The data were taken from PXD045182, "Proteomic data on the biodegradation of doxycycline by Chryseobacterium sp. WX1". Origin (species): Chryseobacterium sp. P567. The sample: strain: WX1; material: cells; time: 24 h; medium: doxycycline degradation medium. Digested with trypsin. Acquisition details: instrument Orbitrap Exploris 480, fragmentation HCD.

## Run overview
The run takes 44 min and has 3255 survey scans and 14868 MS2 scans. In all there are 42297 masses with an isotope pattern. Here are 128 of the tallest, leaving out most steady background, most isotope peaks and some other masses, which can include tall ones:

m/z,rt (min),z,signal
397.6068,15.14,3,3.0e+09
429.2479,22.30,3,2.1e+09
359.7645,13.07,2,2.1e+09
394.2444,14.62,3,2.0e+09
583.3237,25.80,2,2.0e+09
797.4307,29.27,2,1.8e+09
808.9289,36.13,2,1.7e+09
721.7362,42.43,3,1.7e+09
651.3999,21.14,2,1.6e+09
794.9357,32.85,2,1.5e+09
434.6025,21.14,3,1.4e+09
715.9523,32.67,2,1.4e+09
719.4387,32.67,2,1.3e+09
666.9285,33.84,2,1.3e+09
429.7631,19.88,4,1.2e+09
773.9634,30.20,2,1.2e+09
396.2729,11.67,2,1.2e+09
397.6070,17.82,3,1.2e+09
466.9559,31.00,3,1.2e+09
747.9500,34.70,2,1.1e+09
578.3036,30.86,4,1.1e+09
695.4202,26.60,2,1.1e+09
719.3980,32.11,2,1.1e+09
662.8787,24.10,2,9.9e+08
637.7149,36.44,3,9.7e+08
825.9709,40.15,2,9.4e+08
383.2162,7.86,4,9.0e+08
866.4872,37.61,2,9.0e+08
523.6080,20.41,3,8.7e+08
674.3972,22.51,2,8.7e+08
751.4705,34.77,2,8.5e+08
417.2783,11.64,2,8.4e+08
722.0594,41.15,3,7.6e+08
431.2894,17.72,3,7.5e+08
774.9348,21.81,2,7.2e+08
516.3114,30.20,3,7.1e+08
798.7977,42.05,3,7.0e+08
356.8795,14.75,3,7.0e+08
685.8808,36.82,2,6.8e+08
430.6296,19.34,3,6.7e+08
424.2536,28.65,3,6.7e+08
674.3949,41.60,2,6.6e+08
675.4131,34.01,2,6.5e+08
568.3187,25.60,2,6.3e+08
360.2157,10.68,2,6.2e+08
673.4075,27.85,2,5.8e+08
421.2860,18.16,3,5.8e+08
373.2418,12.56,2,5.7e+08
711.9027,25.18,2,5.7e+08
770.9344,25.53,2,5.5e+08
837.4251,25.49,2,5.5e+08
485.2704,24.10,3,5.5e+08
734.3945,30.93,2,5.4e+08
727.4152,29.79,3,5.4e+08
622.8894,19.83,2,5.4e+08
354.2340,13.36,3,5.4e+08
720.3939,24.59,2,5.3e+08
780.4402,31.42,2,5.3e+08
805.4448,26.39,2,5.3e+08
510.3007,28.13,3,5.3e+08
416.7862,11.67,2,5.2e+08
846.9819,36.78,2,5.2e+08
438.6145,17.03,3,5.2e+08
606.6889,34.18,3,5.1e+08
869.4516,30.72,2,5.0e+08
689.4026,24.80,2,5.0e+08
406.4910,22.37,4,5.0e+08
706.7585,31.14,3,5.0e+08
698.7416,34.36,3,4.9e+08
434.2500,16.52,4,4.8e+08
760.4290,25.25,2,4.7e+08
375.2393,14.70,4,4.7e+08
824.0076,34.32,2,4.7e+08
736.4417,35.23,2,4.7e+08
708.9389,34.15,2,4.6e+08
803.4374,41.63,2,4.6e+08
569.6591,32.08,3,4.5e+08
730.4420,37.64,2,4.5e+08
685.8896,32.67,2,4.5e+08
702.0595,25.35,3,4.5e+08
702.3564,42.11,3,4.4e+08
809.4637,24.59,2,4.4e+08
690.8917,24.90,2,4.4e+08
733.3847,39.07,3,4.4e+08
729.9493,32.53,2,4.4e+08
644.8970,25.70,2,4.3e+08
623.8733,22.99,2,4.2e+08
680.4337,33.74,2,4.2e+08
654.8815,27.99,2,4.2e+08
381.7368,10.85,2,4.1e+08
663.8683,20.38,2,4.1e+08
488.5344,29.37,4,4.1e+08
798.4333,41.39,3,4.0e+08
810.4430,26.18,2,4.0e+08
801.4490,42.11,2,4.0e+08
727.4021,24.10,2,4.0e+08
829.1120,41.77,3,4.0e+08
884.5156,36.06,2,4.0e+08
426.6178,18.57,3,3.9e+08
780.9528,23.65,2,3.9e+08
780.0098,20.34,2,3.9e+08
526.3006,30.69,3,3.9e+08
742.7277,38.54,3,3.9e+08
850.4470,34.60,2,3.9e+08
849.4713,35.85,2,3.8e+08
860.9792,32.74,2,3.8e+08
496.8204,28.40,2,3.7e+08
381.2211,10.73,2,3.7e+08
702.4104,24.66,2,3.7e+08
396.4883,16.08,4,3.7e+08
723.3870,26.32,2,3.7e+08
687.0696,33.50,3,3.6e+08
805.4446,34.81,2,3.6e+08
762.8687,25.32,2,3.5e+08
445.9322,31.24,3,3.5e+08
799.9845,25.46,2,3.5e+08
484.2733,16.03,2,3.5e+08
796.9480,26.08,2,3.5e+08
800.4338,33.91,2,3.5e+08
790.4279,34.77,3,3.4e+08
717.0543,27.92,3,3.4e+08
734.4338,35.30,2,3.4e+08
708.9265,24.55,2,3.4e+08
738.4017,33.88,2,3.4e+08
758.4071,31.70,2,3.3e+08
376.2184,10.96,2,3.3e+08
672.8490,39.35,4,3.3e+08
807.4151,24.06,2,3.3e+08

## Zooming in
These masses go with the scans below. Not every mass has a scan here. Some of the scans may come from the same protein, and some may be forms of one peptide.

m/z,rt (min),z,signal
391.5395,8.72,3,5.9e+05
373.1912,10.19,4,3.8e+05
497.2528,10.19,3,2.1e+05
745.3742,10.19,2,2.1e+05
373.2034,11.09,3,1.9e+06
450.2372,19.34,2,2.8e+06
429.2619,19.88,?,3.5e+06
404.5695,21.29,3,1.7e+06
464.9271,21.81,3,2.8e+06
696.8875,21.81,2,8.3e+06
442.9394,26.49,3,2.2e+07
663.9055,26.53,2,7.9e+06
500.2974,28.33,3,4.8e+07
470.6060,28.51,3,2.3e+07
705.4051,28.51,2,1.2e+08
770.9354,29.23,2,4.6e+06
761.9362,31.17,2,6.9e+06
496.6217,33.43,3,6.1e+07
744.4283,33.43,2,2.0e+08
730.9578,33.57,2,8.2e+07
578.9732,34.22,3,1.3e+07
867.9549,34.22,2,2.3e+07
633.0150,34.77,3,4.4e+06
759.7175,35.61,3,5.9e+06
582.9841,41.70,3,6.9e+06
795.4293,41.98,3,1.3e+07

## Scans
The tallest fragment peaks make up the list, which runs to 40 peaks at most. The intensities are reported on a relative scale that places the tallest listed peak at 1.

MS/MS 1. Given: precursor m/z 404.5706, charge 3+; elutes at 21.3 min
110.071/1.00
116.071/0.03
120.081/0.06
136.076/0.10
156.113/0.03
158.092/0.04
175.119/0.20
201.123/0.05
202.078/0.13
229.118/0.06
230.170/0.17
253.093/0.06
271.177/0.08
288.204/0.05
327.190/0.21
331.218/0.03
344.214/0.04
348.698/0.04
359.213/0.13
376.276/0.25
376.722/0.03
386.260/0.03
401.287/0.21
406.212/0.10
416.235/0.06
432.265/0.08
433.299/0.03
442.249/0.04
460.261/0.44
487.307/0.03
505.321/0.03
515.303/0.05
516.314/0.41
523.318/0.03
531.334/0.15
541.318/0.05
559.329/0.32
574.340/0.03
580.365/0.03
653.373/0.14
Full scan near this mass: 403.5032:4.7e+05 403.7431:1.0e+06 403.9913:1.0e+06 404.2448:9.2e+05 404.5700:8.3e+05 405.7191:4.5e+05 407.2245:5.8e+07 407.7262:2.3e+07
First choice: (tmt)-ETVHDILR, probability 99%
Source protein: tRNA uridine 5-carboxymethylaminomethyl modification enzyme MnmG (mnmG, A0AAD0YXM6, Chryseobacterium indologenes)
Peak labels: 110.071 = imm(H), 158.092 = y1-NH3, 175.119 = y1, 201.123 = internal TV, 229.118 = internal DI, 230.170 = cleaved tag, 253.093 = internal HD, 271.177 = y2-NH3, 288.204 = y2, 327.190 = y5++, 331.218 = a1, 348.698 = b4++, 359.213 = b1, 376.722 = y6++, 401.287 = y3, 406.212 = b5++, 432.265 = a2, 442.249 = b2-H2O, 460.261 = b2, 516.314 = y4, 531.334 = a3, 541.318 = b3-H2O, 559.329 = b3, 653.373 = y5

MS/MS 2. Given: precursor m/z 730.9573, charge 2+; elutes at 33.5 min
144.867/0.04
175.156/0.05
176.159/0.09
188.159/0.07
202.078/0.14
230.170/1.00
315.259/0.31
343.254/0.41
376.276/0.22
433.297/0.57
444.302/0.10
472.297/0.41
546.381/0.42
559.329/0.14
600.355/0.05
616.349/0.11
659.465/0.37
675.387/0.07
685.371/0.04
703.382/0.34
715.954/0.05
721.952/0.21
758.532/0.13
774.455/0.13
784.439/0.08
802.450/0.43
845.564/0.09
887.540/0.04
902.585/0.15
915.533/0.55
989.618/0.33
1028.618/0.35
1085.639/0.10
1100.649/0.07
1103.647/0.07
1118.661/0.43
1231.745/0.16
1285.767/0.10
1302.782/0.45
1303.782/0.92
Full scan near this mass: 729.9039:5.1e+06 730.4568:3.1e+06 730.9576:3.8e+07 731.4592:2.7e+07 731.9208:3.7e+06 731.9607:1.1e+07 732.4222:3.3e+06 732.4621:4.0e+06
First choice: (tmt)-IESGSVLLGK(tmt), probability 99%
Source protein: UDP-3-O-(3-hydroxymyristoyl)glucosamine N-acyltransferase (EU348_04935, A0A411DJK5, Chryseobacterium indologenes)
Peak labels: 230.170 = cleaved tag, 315.259 = a1, 343.254 = b1, 376.276 = y1, 433.297 = y2, 444.302 = a2, 472.297 = b2, 546.381 = y3, 559.329 = b3, 616.349 = b4, 659.465 = y4, 675.387 = a5, 685.371 = b5-H2O, 703.382 = b5, 721.952 = parent-H2O++, 758.532 = y5, 774.455 = a6, 784.439 = b6-H2O, 802.450 = b6, 845.564 = y6, 887.540 = a7, 902.585 = y7, 915.533 = b7, 989.618 = y8, 1028.618 = b8, 1085.639 = b9, 1100.649 = y9-H2O, 1118.661 = y9

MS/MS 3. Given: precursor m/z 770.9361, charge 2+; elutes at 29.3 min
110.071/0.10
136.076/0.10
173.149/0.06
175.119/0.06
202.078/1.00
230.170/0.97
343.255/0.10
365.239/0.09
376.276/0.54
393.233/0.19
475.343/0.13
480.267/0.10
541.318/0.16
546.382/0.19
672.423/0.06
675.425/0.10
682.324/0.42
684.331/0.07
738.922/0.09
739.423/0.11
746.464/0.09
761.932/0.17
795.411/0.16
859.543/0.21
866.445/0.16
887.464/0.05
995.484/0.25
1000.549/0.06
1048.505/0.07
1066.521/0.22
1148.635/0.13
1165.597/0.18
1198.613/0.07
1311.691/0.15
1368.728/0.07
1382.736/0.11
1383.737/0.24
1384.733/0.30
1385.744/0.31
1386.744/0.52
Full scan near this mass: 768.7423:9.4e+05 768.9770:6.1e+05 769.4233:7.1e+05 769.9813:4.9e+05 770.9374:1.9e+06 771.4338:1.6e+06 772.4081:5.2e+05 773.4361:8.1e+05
First choice: (tmt)-YSSDLAEAVK(tmt), probability 99%
Source protein: 3-hydroxyacyl-CoA dehydrogenase (EU348_03945, A0A411DJ02, Chryseobacterium indologenes)
Peak labels: 136.076 = imm(Y), 230.170 = cleaved tag, 365.239 = a1, 376.276 = y1, 393.233 = b1, 475.343 = y2, 480.267 = b2, 546.382 = y3, 675.425 = y4, 682.324 = b4, 746.464 = y5, 761.932 = parent-H2O++, 795.411 = b5, 859.543 = y6, 866.445 = b6, 995.484 = b7, 1048.505 = b8-H2O, 1066.521 = b8, 1148.635 = y9, 1165.597 = b9

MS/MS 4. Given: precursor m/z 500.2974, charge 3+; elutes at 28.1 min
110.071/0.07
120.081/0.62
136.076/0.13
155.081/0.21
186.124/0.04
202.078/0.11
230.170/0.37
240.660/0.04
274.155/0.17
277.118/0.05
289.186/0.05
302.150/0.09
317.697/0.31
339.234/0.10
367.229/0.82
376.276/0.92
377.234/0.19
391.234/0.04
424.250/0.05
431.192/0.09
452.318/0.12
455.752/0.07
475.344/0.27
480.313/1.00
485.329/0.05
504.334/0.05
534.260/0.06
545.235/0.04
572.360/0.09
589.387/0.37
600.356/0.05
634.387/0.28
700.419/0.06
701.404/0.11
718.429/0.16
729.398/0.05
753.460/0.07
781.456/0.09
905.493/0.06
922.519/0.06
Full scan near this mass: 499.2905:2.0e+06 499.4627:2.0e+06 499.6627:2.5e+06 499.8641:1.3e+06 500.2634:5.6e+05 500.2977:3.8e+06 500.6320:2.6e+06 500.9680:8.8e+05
First choice: (tmt)-HIPGFENVK(tmt), probability 99%
Source protein: tRNA uridine 5-carboxymethylaminomethyl modification enzyme MnmG (mnmG, A0AAD0YXM6, Chryseobacterium indologenes)
Peak labels: 110.071 = imm(H), 120.081 = imm(F), 155.081 = internal PG, 230.170 = cleaved tag, 240.660 = b2++, 277.118 = internal FE, 289.186 = b3++, 302.150 = internal PGF, 317.697 = b4++, 339.234 = a1, 367.229 = b1, 376.276 = y1, 391.234 = b5++, 424.250 = y5-H2O++, 431.192 = internal PGFE, 452.318 = a2, 455.752 = b6++, 475.344 = y2, 480.313 = b2, 545.235 = internal PGFEN, 572.360 = y3-NH3, 589.387 = y3, 634.387 = b4, 700.419 = y4-H2O, 701.404 = y4-NH3, 718.429 = y4, 753.460 = a5, 781.456 = b5, 905.493 = y6-NH3, 922.519 = y6

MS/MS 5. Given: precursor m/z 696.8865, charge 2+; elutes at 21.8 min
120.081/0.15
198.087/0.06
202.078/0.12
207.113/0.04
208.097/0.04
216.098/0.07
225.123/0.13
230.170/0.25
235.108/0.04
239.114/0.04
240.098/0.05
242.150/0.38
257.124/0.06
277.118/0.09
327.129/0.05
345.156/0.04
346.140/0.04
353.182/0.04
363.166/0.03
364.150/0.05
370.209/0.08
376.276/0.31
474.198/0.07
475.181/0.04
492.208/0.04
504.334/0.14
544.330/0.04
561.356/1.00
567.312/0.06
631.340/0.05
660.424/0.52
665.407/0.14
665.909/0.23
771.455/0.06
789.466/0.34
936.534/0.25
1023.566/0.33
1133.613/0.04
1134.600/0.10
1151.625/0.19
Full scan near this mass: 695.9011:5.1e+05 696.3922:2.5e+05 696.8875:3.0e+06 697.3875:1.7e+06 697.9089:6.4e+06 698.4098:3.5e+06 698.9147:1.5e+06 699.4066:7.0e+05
First choice: LQQSFEVGQK(tmt), probability 99%
Source protein: Periplasmic heavy metal sensor (AOB46_14195, A0A0N0ZTV9, Chryseobacterium indologenes)
Peak labels: 120.081 = imm(F), 198.087 = internal QS-H2O, 207.113 = internal SF-CO, 216.098 = internal QS, 225.123 = b2-NH3, 230.170 = cleaved tag, 235.108 = internal SF, 242.150 = b2, 257.124 = internal QQ, 277.118 = internal FE, 345.156 = internal QSF-H2O, 346.140 = internal SFE-H2O, 353.182 = b3-NH3, 363.166 = internal QSF, 364.150 = internal SFE, 370.209 = b3, 376.276 = y1, 492.208 = internal QSFE, 504.334 = y2, 544.330 = y3-NH3, 561.356 = y3, 567.312 = y8-H2O++, 631.340 = y9-H2O++, 660.424 = y4, 771.455 = y5-H2O, 789.466 = y5, 936.534 = y6, 1023.566 = y7, 1133.613 = y8-H2O, 1134.600 = y8-NH3, 1151.625 = y8

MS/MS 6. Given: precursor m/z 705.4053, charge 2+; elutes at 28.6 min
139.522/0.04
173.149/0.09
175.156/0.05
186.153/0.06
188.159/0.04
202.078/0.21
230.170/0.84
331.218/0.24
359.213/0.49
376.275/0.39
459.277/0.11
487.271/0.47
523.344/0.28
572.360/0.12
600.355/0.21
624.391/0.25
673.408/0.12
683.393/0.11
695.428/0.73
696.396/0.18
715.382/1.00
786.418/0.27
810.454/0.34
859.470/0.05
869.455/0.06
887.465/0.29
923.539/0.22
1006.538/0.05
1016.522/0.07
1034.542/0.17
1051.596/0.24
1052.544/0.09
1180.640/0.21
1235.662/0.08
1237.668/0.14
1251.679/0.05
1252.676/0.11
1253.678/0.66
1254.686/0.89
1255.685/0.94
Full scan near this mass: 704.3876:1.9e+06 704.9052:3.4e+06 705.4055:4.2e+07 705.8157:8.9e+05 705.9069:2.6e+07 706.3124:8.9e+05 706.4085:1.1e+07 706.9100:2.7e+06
First choice: (tmt)-EQLDATFK(tmt), probability 99%
Source protein: 3-hydroxyacyl-CoA dehydrogenase (EU348_03945, A0A411DJ02, Chryseobacterium indologenes)
Peak labels: 230.170 = cleaved tag, 331.218 = a1, 359.213 = b1, 376.275 = y1, 459.277 = a2, 487.271 = b2, 523.344 = y2, 572.360 = a3, 600.355 = b3, 624.391 = y3, 695.428 = y4, 696.396 = parent-H2O++, 715.382 = b4, 786.418 = b5, 810.454 = y5, 859.470 = a6, 869.455 = b6-H2O, 887.465 = b6, 923.539 = y6, 1006.538 = a7, 1016.522 = b7-H2O, 1034.542 = b7, 1051.596 = y7

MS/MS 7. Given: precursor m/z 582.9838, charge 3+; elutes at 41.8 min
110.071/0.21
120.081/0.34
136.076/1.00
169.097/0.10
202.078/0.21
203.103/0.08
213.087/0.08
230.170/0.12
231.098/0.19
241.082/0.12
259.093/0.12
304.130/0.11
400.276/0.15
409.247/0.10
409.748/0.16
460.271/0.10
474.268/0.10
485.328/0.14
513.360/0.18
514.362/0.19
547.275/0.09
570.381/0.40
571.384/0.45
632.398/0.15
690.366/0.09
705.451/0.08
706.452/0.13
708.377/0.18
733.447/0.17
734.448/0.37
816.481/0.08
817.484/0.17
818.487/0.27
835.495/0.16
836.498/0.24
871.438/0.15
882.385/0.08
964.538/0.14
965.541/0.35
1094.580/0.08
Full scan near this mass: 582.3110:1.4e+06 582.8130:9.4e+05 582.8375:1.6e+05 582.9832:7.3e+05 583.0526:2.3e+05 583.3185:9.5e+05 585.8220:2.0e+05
First choice: (tmt)-IAAFPWVNDSELR, probability 60%
Source protein: TlpA family protein disulfide reductase (EU348_20220, A0A411DSN1, Chryseobacterium indologenes), if the peptide is right
Peak labels: 120.081 = imm(F), 230.170 = cleaved tag, 485.328 = b3, 632.398 = b4

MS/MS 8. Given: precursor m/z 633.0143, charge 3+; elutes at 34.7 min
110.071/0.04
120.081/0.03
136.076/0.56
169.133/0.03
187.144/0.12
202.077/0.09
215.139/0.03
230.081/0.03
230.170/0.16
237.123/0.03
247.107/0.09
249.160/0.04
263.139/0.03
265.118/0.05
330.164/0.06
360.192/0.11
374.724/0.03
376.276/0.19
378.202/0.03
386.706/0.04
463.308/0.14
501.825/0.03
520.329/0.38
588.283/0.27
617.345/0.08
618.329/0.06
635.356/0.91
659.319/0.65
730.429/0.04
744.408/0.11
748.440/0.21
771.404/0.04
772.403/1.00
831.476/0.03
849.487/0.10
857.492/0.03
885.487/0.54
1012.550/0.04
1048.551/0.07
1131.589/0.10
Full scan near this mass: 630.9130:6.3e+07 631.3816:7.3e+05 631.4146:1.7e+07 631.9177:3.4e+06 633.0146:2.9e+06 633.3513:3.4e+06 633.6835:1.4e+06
First choice: (tmt)-DQDAILYTLN(deam)GSK(tmt), probability 99%
Source protein: TlpA family protein disulfide reductase (EU348_20220, A0A411DSN1, Chryseobacterium indologenes)
Peak labels: 136.076 = imm(Y), 187.144 = internal TL-CO, 215.139 = internal TL, 230.170 = cleaved tag, 237.123 = internal YT-CO, 247.107 = internal YT-H2O, 265.118 = internal YT, 330.164 = internal TLN(deam), 360.192 = internal LYT-H2O, 374.724 = y5++, 376.276 = y1, 378.202 = internal LYT, 463.308 = y2, 520.329 = y3, 588.283 = b3, 617.345 = y4-H2O, 618.329 = y4-NH3, 635.356 = y4, 659.319 = b4, 730.429 = y5-H2O, 744.408 = a5, 748.440 = y5, 772.403 = b5, 831.476 = y6-H2O, 849.487 = y6, 857.492 = a6, 885.487 = b6, 1012.550 = y7, 1048.551 = b7, 1131.589 = b8-H2O

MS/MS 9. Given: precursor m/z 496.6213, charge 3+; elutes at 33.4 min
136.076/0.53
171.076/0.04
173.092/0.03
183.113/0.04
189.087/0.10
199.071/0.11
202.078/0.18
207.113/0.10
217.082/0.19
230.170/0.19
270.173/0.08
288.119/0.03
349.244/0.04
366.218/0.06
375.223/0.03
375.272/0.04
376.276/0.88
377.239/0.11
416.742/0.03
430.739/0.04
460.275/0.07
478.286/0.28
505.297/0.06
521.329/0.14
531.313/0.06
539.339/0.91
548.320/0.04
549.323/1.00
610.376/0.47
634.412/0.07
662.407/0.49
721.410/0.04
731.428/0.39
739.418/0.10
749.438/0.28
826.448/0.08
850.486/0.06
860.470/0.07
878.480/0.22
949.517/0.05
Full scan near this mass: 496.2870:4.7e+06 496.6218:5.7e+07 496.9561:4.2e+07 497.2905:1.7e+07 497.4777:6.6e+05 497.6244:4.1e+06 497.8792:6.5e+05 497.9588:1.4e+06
First choice: (tmt)-FTALSEAYK(tmt), probability 99%
Source protein: 3-hydroxyacyl-CoA dehydrogenase (EU348_03945, A0A411DJ02, Chryseobacterium indologenes)
Peak labels: 136.076 = imm(Y), 173.092 = internal TA, 189.087 = internal SE-CO, 199.071 = internal SE-H2O, 217.082 = internal SE, 230.170 = cleaved tag, 270.173 = y2++, 288.119 = internal SEA, 349.244 = a1, 376.276 = y1, 377.239 = b1, 460.275 = b2-H2O, 478.286 = b2, 521.329 = a3, 531.313 = b3-H2O, 539.339 = y2, 549.323 = b3, 610.376 = y3, 634.412 = a4, 662.407 = b4, 721.410 = y4-H2O, 731.428 = b5-H2O, 739.418 = y4, 749.438 = b5, 826.448 = y5, 850.486 = a6, 860.470 = b6-H2O, 878.480 = b6, 949.517 = b7

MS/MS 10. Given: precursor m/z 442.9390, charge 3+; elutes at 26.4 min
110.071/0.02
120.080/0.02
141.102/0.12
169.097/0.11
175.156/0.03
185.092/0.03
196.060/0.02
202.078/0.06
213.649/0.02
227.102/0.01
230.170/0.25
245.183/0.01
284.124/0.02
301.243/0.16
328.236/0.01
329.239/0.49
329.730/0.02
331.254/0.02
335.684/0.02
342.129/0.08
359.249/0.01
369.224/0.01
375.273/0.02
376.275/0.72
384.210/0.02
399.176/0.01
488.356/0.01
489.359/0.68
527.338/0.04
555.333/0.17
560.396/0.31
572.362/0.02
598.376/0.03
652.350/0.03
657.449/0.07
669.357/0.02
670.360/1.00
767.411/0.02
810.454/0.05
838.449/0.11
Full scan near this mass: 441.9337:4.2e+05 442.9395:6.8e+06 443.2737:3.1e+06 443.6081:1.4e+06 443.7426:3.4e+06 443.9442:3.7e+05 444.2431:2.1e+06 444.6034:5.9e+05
First choice: (tmt)-VPEDPAIK(tmt), probability 99%
Source protein: 3-hydroxyacyl-CoA dehydrogenase (EU348_03945, A0A411DJ02, Chryseobacterium indologenes)
Peak labels: 141.102 = internal PA-CO, 169.097 = internal PA, 227.102 = internal PE, 230.170 = cleaved tag, 245.183 = y2++, 284.124 = internal DPA, 301.243 = a1, 329.239 = b1, 342.129 = internal PED, 359.249 = y1-NH3, 376.275 = y1, 489.359 = y2, 527.338 = a3, 555.333 = b3, 560.396 = y3, 652.350 = b4-H2O, 657.449 = y4, 670.360 = b4, 767.411 = b5, 810.454 = a6, 838.449 = b6

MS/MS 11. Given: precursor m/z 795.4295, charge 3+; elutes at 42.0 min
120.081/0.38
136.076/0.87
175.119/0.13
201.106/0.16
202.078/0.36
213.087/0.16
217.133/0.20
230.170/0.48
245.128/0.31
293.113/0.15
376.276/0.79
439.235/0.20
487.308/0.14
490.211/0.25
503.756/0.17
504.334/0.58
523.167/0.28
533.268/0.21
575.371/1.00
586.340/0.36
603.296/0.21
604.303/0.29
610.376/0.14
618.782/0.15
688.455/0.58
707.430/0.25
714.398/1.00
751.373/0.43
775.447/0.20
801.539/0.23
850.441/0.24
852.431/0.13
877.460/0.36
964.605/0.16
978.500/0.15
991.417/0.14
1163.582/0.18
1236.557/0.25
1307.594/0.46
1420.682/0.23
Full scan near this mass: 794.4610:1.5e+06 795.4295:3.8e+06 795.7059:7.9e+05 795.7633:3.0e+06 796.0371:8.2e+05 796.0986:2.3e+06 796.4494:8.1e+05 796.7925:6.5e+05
First choice: (tmt)-ENIQYEDDALYLIAQK(tmt), probability 99%
Source protein: DNA polymerase III subunit gamma/tau (dnaX, A0A1Z3VZI7, Chryseobacterium indologenes)
Peak labels: 136.076 = imm(Y), 230.170 = cleaved tag, 293.113 = internal YE, 376.276 = y1, 487.308 = y2-NH3, 504.334 = y2, 523.167 = internal YEDD, 575.371 = y3, 586.340 = b3, 688.455 = y4, 714.398 = b4, 801.539 = y5, 877.460 = b5, 964.605 = y6, 1236.557 = b8, 1307.594 = b9, 1420.682 = b10

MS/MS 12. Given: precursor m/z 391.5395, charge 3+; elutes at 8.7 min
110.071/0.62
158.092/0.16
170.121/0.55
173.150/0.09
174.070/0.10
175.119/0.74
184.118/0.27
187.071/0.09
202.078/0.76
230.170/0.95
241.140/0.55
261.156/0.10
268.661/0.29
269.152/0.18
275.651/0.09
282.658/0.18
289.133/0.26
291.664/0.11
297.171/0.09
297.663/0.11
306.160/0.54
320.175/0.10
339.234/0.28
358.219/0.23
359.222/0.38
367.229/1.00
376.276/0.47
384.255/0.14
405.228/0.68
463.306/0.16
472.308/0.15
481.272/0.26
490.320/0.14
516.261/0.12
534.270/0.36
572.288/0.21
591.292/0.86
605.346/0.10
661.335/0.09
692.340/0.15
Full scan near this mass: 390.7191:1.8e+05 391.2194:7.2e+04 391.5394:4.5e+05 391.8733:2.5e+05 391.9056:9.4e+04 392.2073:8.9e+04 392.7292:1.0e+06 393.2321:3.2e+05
First choice: (tmt)-HNTGEVMR, probability 99%
Source protein: 3-hydroxyacyl-CoA dehydrogenase (EU348_03945, A0A411DJ02, Chryseobacterium indologenes)
Peak labels: 110.071 = imm(H), 158.092 = y1-NH3, 175.119 = y1, 184.118 = b1++, 187.071 = internal GE, 230.170 = cleaved tag, 241.140 = b2++, 282.658 = b3-H2O++, 289.133 = y2-NH3, 291.664 = b3++, 306.160 = y2, 320.175 = b4++, 339.234 = a1, 367.229 = b1, 405.228 = y3, 481.272 = b2, 516.261 = y4-H2O, 534.270 = y4, 591.292 = y5, 692.340 = y6

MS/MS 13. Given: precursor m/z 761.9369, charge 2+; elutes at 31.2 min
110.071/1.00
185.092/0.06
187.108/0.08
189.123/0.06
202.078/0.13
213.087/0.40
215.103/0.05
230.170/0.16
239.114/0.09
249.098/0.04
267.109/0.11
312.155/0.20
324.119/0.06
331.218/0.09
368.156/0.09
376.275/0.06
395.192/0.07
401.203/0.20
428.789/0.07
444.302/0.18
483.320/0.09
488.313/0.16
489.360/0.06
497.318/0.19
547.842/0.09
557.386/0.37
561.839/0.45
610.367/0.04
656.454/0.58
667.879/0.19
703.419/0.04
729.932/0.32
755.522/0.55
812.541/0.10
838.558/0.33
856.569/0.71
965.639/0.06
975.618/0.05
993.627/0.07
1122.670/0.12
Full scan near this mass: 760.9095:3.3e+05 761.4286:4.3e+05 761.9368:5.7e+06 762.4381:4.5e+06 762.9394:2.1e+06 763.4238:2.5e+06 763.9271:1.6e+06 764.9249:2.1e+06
First choice: (tmt)-TIIVVTHEPDVA, probability 99%
Source protein: ABC transporter ATP-binding protein (EG352_10480, A0A1Z3W3U4, Chryseobacterium indologenes)
Peak labels: 110.071 = imm(H), 185.092 = internal PD-CO, 187.108 = internal DV-CO, 189.123 = y2, 213.087 = internal PD, 215.103 = internal DV, 230.170 = cleaved tag, 239.114 = internal TH, 249.098 = internal HE-H2O, 267.109 = internal HE, 312.155 = internal PDV, 331.218 = b1, 368.156 = internal THE, 401.203 = y4, 444.302 = b2, 488.313 = b7-H2O++, 497.318 = b7++, 557.386 = b3, 561.839 = b8++, 610.367 = b9++, 656.454 = b4, 667.879 = b10++, 755.522 = b5, 838.558 = b6-H2O, 856.569 = b6, 965.639 = a7, 975.618 = b7-H2O, 993.627 = b7, 1122.670 = b8

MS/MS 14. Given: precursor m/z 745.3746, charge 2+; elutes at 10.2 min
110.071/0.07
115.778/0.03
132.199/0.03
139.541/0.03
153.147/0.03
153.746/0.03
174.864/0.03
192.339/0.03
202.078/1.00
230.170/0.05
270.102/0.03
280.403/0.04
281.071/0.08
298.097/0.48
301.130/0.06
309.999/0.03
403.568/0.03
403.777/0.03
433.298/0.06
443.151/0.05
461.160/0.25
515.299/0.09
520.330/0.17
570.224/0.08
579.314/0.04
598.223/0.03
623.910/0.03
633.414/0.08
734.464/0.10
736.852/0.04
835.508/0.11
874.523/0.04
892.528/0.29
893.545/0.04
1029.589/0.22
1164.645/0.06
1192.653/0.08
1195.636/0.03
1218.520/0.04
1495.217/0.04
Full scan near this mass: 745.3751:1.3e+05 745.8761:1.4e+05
First choice: C(cam)HYHGTTISGK(tmt), probability 99%
Source protein: Peptidyl-prolyl cis-trans isomerase (EU348_14730, A0A411DPS7, Chryseobacterium indologenes)
Peak labels: 110.071 = imm(H), 230.170 = cleaved tag, 270.102 = a2, 298.097 = b2, 301.130 = internal HY, 433.298 = y2, 443.151 = b3-H2O, 461.160 = b3, 515.299 = y8++, 520.330 = y3, 570.224 = a4, 598.223 = b4, 633.414 = y4, 734.464 = y5, 835.508 = y6, 874.523 = y7-H2O, 892.528 = y7, 1029.589 = y8, 1192.653 = y9

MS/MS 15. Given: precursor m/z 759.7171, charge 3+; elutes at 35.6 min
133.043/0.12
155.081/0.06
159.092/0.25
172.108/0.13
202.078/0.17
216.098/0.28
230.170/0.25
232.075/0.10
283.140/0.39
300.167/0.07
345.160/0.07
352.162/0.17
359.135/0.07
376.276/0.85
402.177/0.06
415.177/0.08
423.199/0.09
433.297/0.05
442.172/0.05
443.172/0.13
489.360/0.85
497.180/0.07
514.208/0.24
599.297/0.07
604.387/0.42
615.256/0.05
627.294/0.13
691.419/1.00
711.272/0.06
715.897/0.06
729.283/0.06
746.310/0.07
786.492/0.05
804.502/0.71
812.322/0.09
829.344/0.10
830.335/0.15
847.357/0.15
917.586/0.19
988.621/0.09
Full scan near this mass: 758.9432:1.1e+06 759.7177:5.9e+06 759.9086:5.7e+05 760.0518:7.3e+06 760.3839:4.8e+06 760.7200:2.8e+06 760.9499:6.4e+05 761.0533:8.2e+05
First choice: TNWGDTATPGQC(cam)AILSDIK(tmt), probability 99%
Source protein: Lipocalin-like domain-containing protein (EU348_01905, A0A411DHZ4, Chryseobacterium indologenes)
Peak labels: 133.043 = imm(C(cam)), 155.081 = internal PG, 159.092 = imm(W), 216.098 = b2, 230.170 = cleaved tag, 232.075 = internal C(cam)A, 283.140 = internal PGQ, 345.160 = internal C(cam)AI, 359.135 = internal WGD, 376.276 = y1, 402.177 = b3, 442.172 = b4-NH3, 443.172 = internal PGQC(cam), 489.360 = y2, 514.208 = internal PGQC(cam)A, 604.387 = y3, 627.294 = internal PGQC(cam)AI, 691.419 = y4, 715.897 = y11++, 729.283 = b7-NH3, 746.310 = b7, 786.492 = y5-H2O, 804.502 = y5, 829.344 = b8-H2O, 830.335 = b8-NH3, 847.357 = b8, 917.586 = y6, 988.621 = y7

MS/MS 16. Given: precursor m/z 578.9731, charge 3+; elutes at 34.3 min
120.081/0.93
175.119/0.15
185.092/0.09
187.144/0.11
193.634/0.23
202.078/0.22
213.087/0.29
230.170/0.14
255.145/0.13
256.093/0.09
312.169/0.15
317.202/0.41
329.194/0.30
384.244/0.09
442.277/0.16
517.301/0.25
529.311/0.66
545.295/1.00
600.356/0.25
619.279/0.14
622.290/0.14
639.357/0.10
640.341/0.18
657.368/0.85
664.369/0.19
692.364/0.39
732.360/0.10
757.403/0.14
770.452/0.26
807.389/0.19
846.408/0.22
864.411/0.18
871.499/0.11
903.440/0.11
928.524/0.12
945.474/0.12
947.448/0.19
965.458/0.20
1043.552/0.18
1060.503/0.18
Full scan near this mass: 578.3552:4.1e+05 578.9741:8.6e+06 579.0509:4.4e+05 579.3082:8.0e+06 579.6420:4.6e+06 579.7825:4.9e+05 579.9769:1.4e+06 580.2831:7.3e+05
First choice: (tmt)-SPMFN(deam)GTIQSLGPR, probability 99%
Source protein: tRNA uridine 5-carboxymethylaminomethyl modification enzyme MnmG (mnmG, A0AAD0YXM6, Chryseobacterium indologenes)
Peak labels: 120.081 = imm(F), 175.119 = y1, 230.170 = cleaved tag, 255.145 = y2-NH3, 312.169 = y3-NH3, 317.202 = b1, 329.194 = y3, 442.277 = y4, 517.301 = a3, 529.311 = y5, 545.295 = b3, 639.357 = y6-H2O, 640.341 = y6-NH3, 657.368 = y6, 664.369 = a4, 692.364 = b4, 770.452 = y7, 807.389 = b5, 846.408 = b6-H2O, 864.411 = b6, 871.499 = y8, 928.524 = y9, 947.448 = b7-H2O, 965.458 = b7, 1043.552 = y10

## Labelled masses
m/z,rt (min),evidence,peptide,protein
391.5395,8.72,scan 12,(tmt)-HNTGEVMR,3-hydroxyacyl-CoA dehydrogenase (A0A411DJ02)
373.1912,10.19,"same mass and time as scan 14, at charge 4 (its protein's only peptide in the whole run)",C(cam)HYHGTTISGK(tmt),Peptidyl-prolyl cis-trans isomerase (A0A411DPS7) (rests on one peptide)
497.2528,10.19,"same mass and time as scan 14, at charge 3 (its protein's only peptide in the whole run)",C(cam)HYHGTTISGK(tmt),Peptidyl-prolyl cis-trans isomerase (A0A411DPS7) (rests on one peptide)
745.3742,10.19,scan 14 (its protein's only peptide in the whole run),C(cam)HYHGTTISGK(tmt),Peptidyl-prolyl cis-trans isomerase (A0A411DPS7) (rests on one peptide)
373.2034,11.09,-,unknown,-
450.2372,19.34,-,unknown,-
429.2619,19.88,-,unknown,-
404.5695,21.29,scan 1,(tmt)-ETVHDILR,mnmG
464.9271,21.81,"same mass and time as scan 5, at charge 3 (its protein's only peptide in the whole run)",LQQSFEVGQK(tmt),Periplasmic heavy metal sensor (A0A0N0ZTV9) (rests on one peptide)
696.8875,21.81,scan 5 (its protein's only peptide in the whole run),LQQSFEVGQK(tmt),Periplasmic heavy metal sensor (A0A0N0ZTV9) (rests on one peptide)
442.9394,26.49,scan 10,(tmt)-VPEDPAIK(tmt),3-hydroxyacyl-CoA dehydrogenase (A0A411DJ02)
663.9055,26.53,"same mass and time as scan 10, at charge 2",(tmt)-VPEDPAIK(tmt),3-hydroxyacyl-CoA dehydrogenase (A0A411DJ02)
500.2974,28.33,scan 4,(tmt)-HIPGFENVK(tmt),mnmG
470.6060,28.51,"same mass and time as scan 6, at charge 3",(tmt)-EQLDATFK(tmt),3-hydroxyacyl-CoA dehydrogenase (A0A411DJ02)
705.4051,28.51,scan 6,(tmt)-EQLDATFK(tmt),3-hydroxyacyl-CoA dehydrogenase (A0A411DJ02)
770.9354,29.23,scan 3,(tmt)-YSSDLAEAVK(tmt),3-hydroxyacyl-CoA dehydrogenase (A0A411DJ02)
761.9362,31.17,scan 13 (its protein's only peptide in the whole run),(tmt)-TIIVVTHEPDVA,ABC transporter ATP-binding protein (A0A1Z3W3U4) (rests on one peptide)
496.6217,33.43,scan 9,(tmt)-FTALSEAYK(tmt),3-hydroxyacyl-CoA dehydrogenase (A0A411DJ02)
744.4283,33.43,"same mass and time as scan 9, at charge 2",(tmt)-FTALSEAYK(tmt),3-hydroxyacyl-CoA dehydrogenase (A0A411DJ02)
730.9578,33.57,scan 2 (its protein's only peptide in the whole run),(tmt)-IESGSVLLGK(tmt),UDP-3-O-(3-hydroxymyristoyl)glucosamine N-acyltransferase (A0A411DJK5) (rests on one peptide)
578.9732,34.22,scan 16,(tmt)-SPMFN(deam)GTIQSLGPR,mnmG
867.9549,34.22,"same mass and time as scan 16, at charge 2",(tmt)-SPMFN(deam)GTIQSLGPR,mnmG
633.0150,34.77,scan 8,(tmt)-DQDAILYTLN(deam)GSK(tmt),TlpA family protein disulfide reductase (A0A411DSN1)
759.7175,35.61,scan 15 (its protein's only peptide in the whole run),TNWGDTATPGQC(cam)AILSDIK(tmt),Lipocalin-like domain-containing protein (A0A411DHZ4) (rests on one peptide)
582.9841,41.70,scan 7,(tmt)-IAAFPWVNDSELR (uncertain),"TlpA family protein disulfide reductase (A0A411DSN1), if the peptide is right"
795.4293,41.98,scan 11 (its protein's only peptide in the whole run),(tmt)-ENIQYEDDALYLIAQK(tmt),dnaX (rests on one peptide)

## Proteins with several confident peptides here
- Scans 1, 4 and 16: 3 peptides of tRNA uridine 5-carboxymethylaminomethyl modification enzyme MnmG (mnmG, A0AAD0YXM6, Chryseobacterium indologenes). These scans cover residues 247-254, 260-273 and 325-333 of its 620 residues.
- Scans 3, 6, 9, 10 and 12: 5 peptides of 3-hydroxyacyl-CoA dehydrogenase (EU348_03945, A0A411DJ02, Chryseobacterium indologenes). These scans cover residues 46-54, 62-69, 73-82, 91-98 and 149-156 of its 298 residues.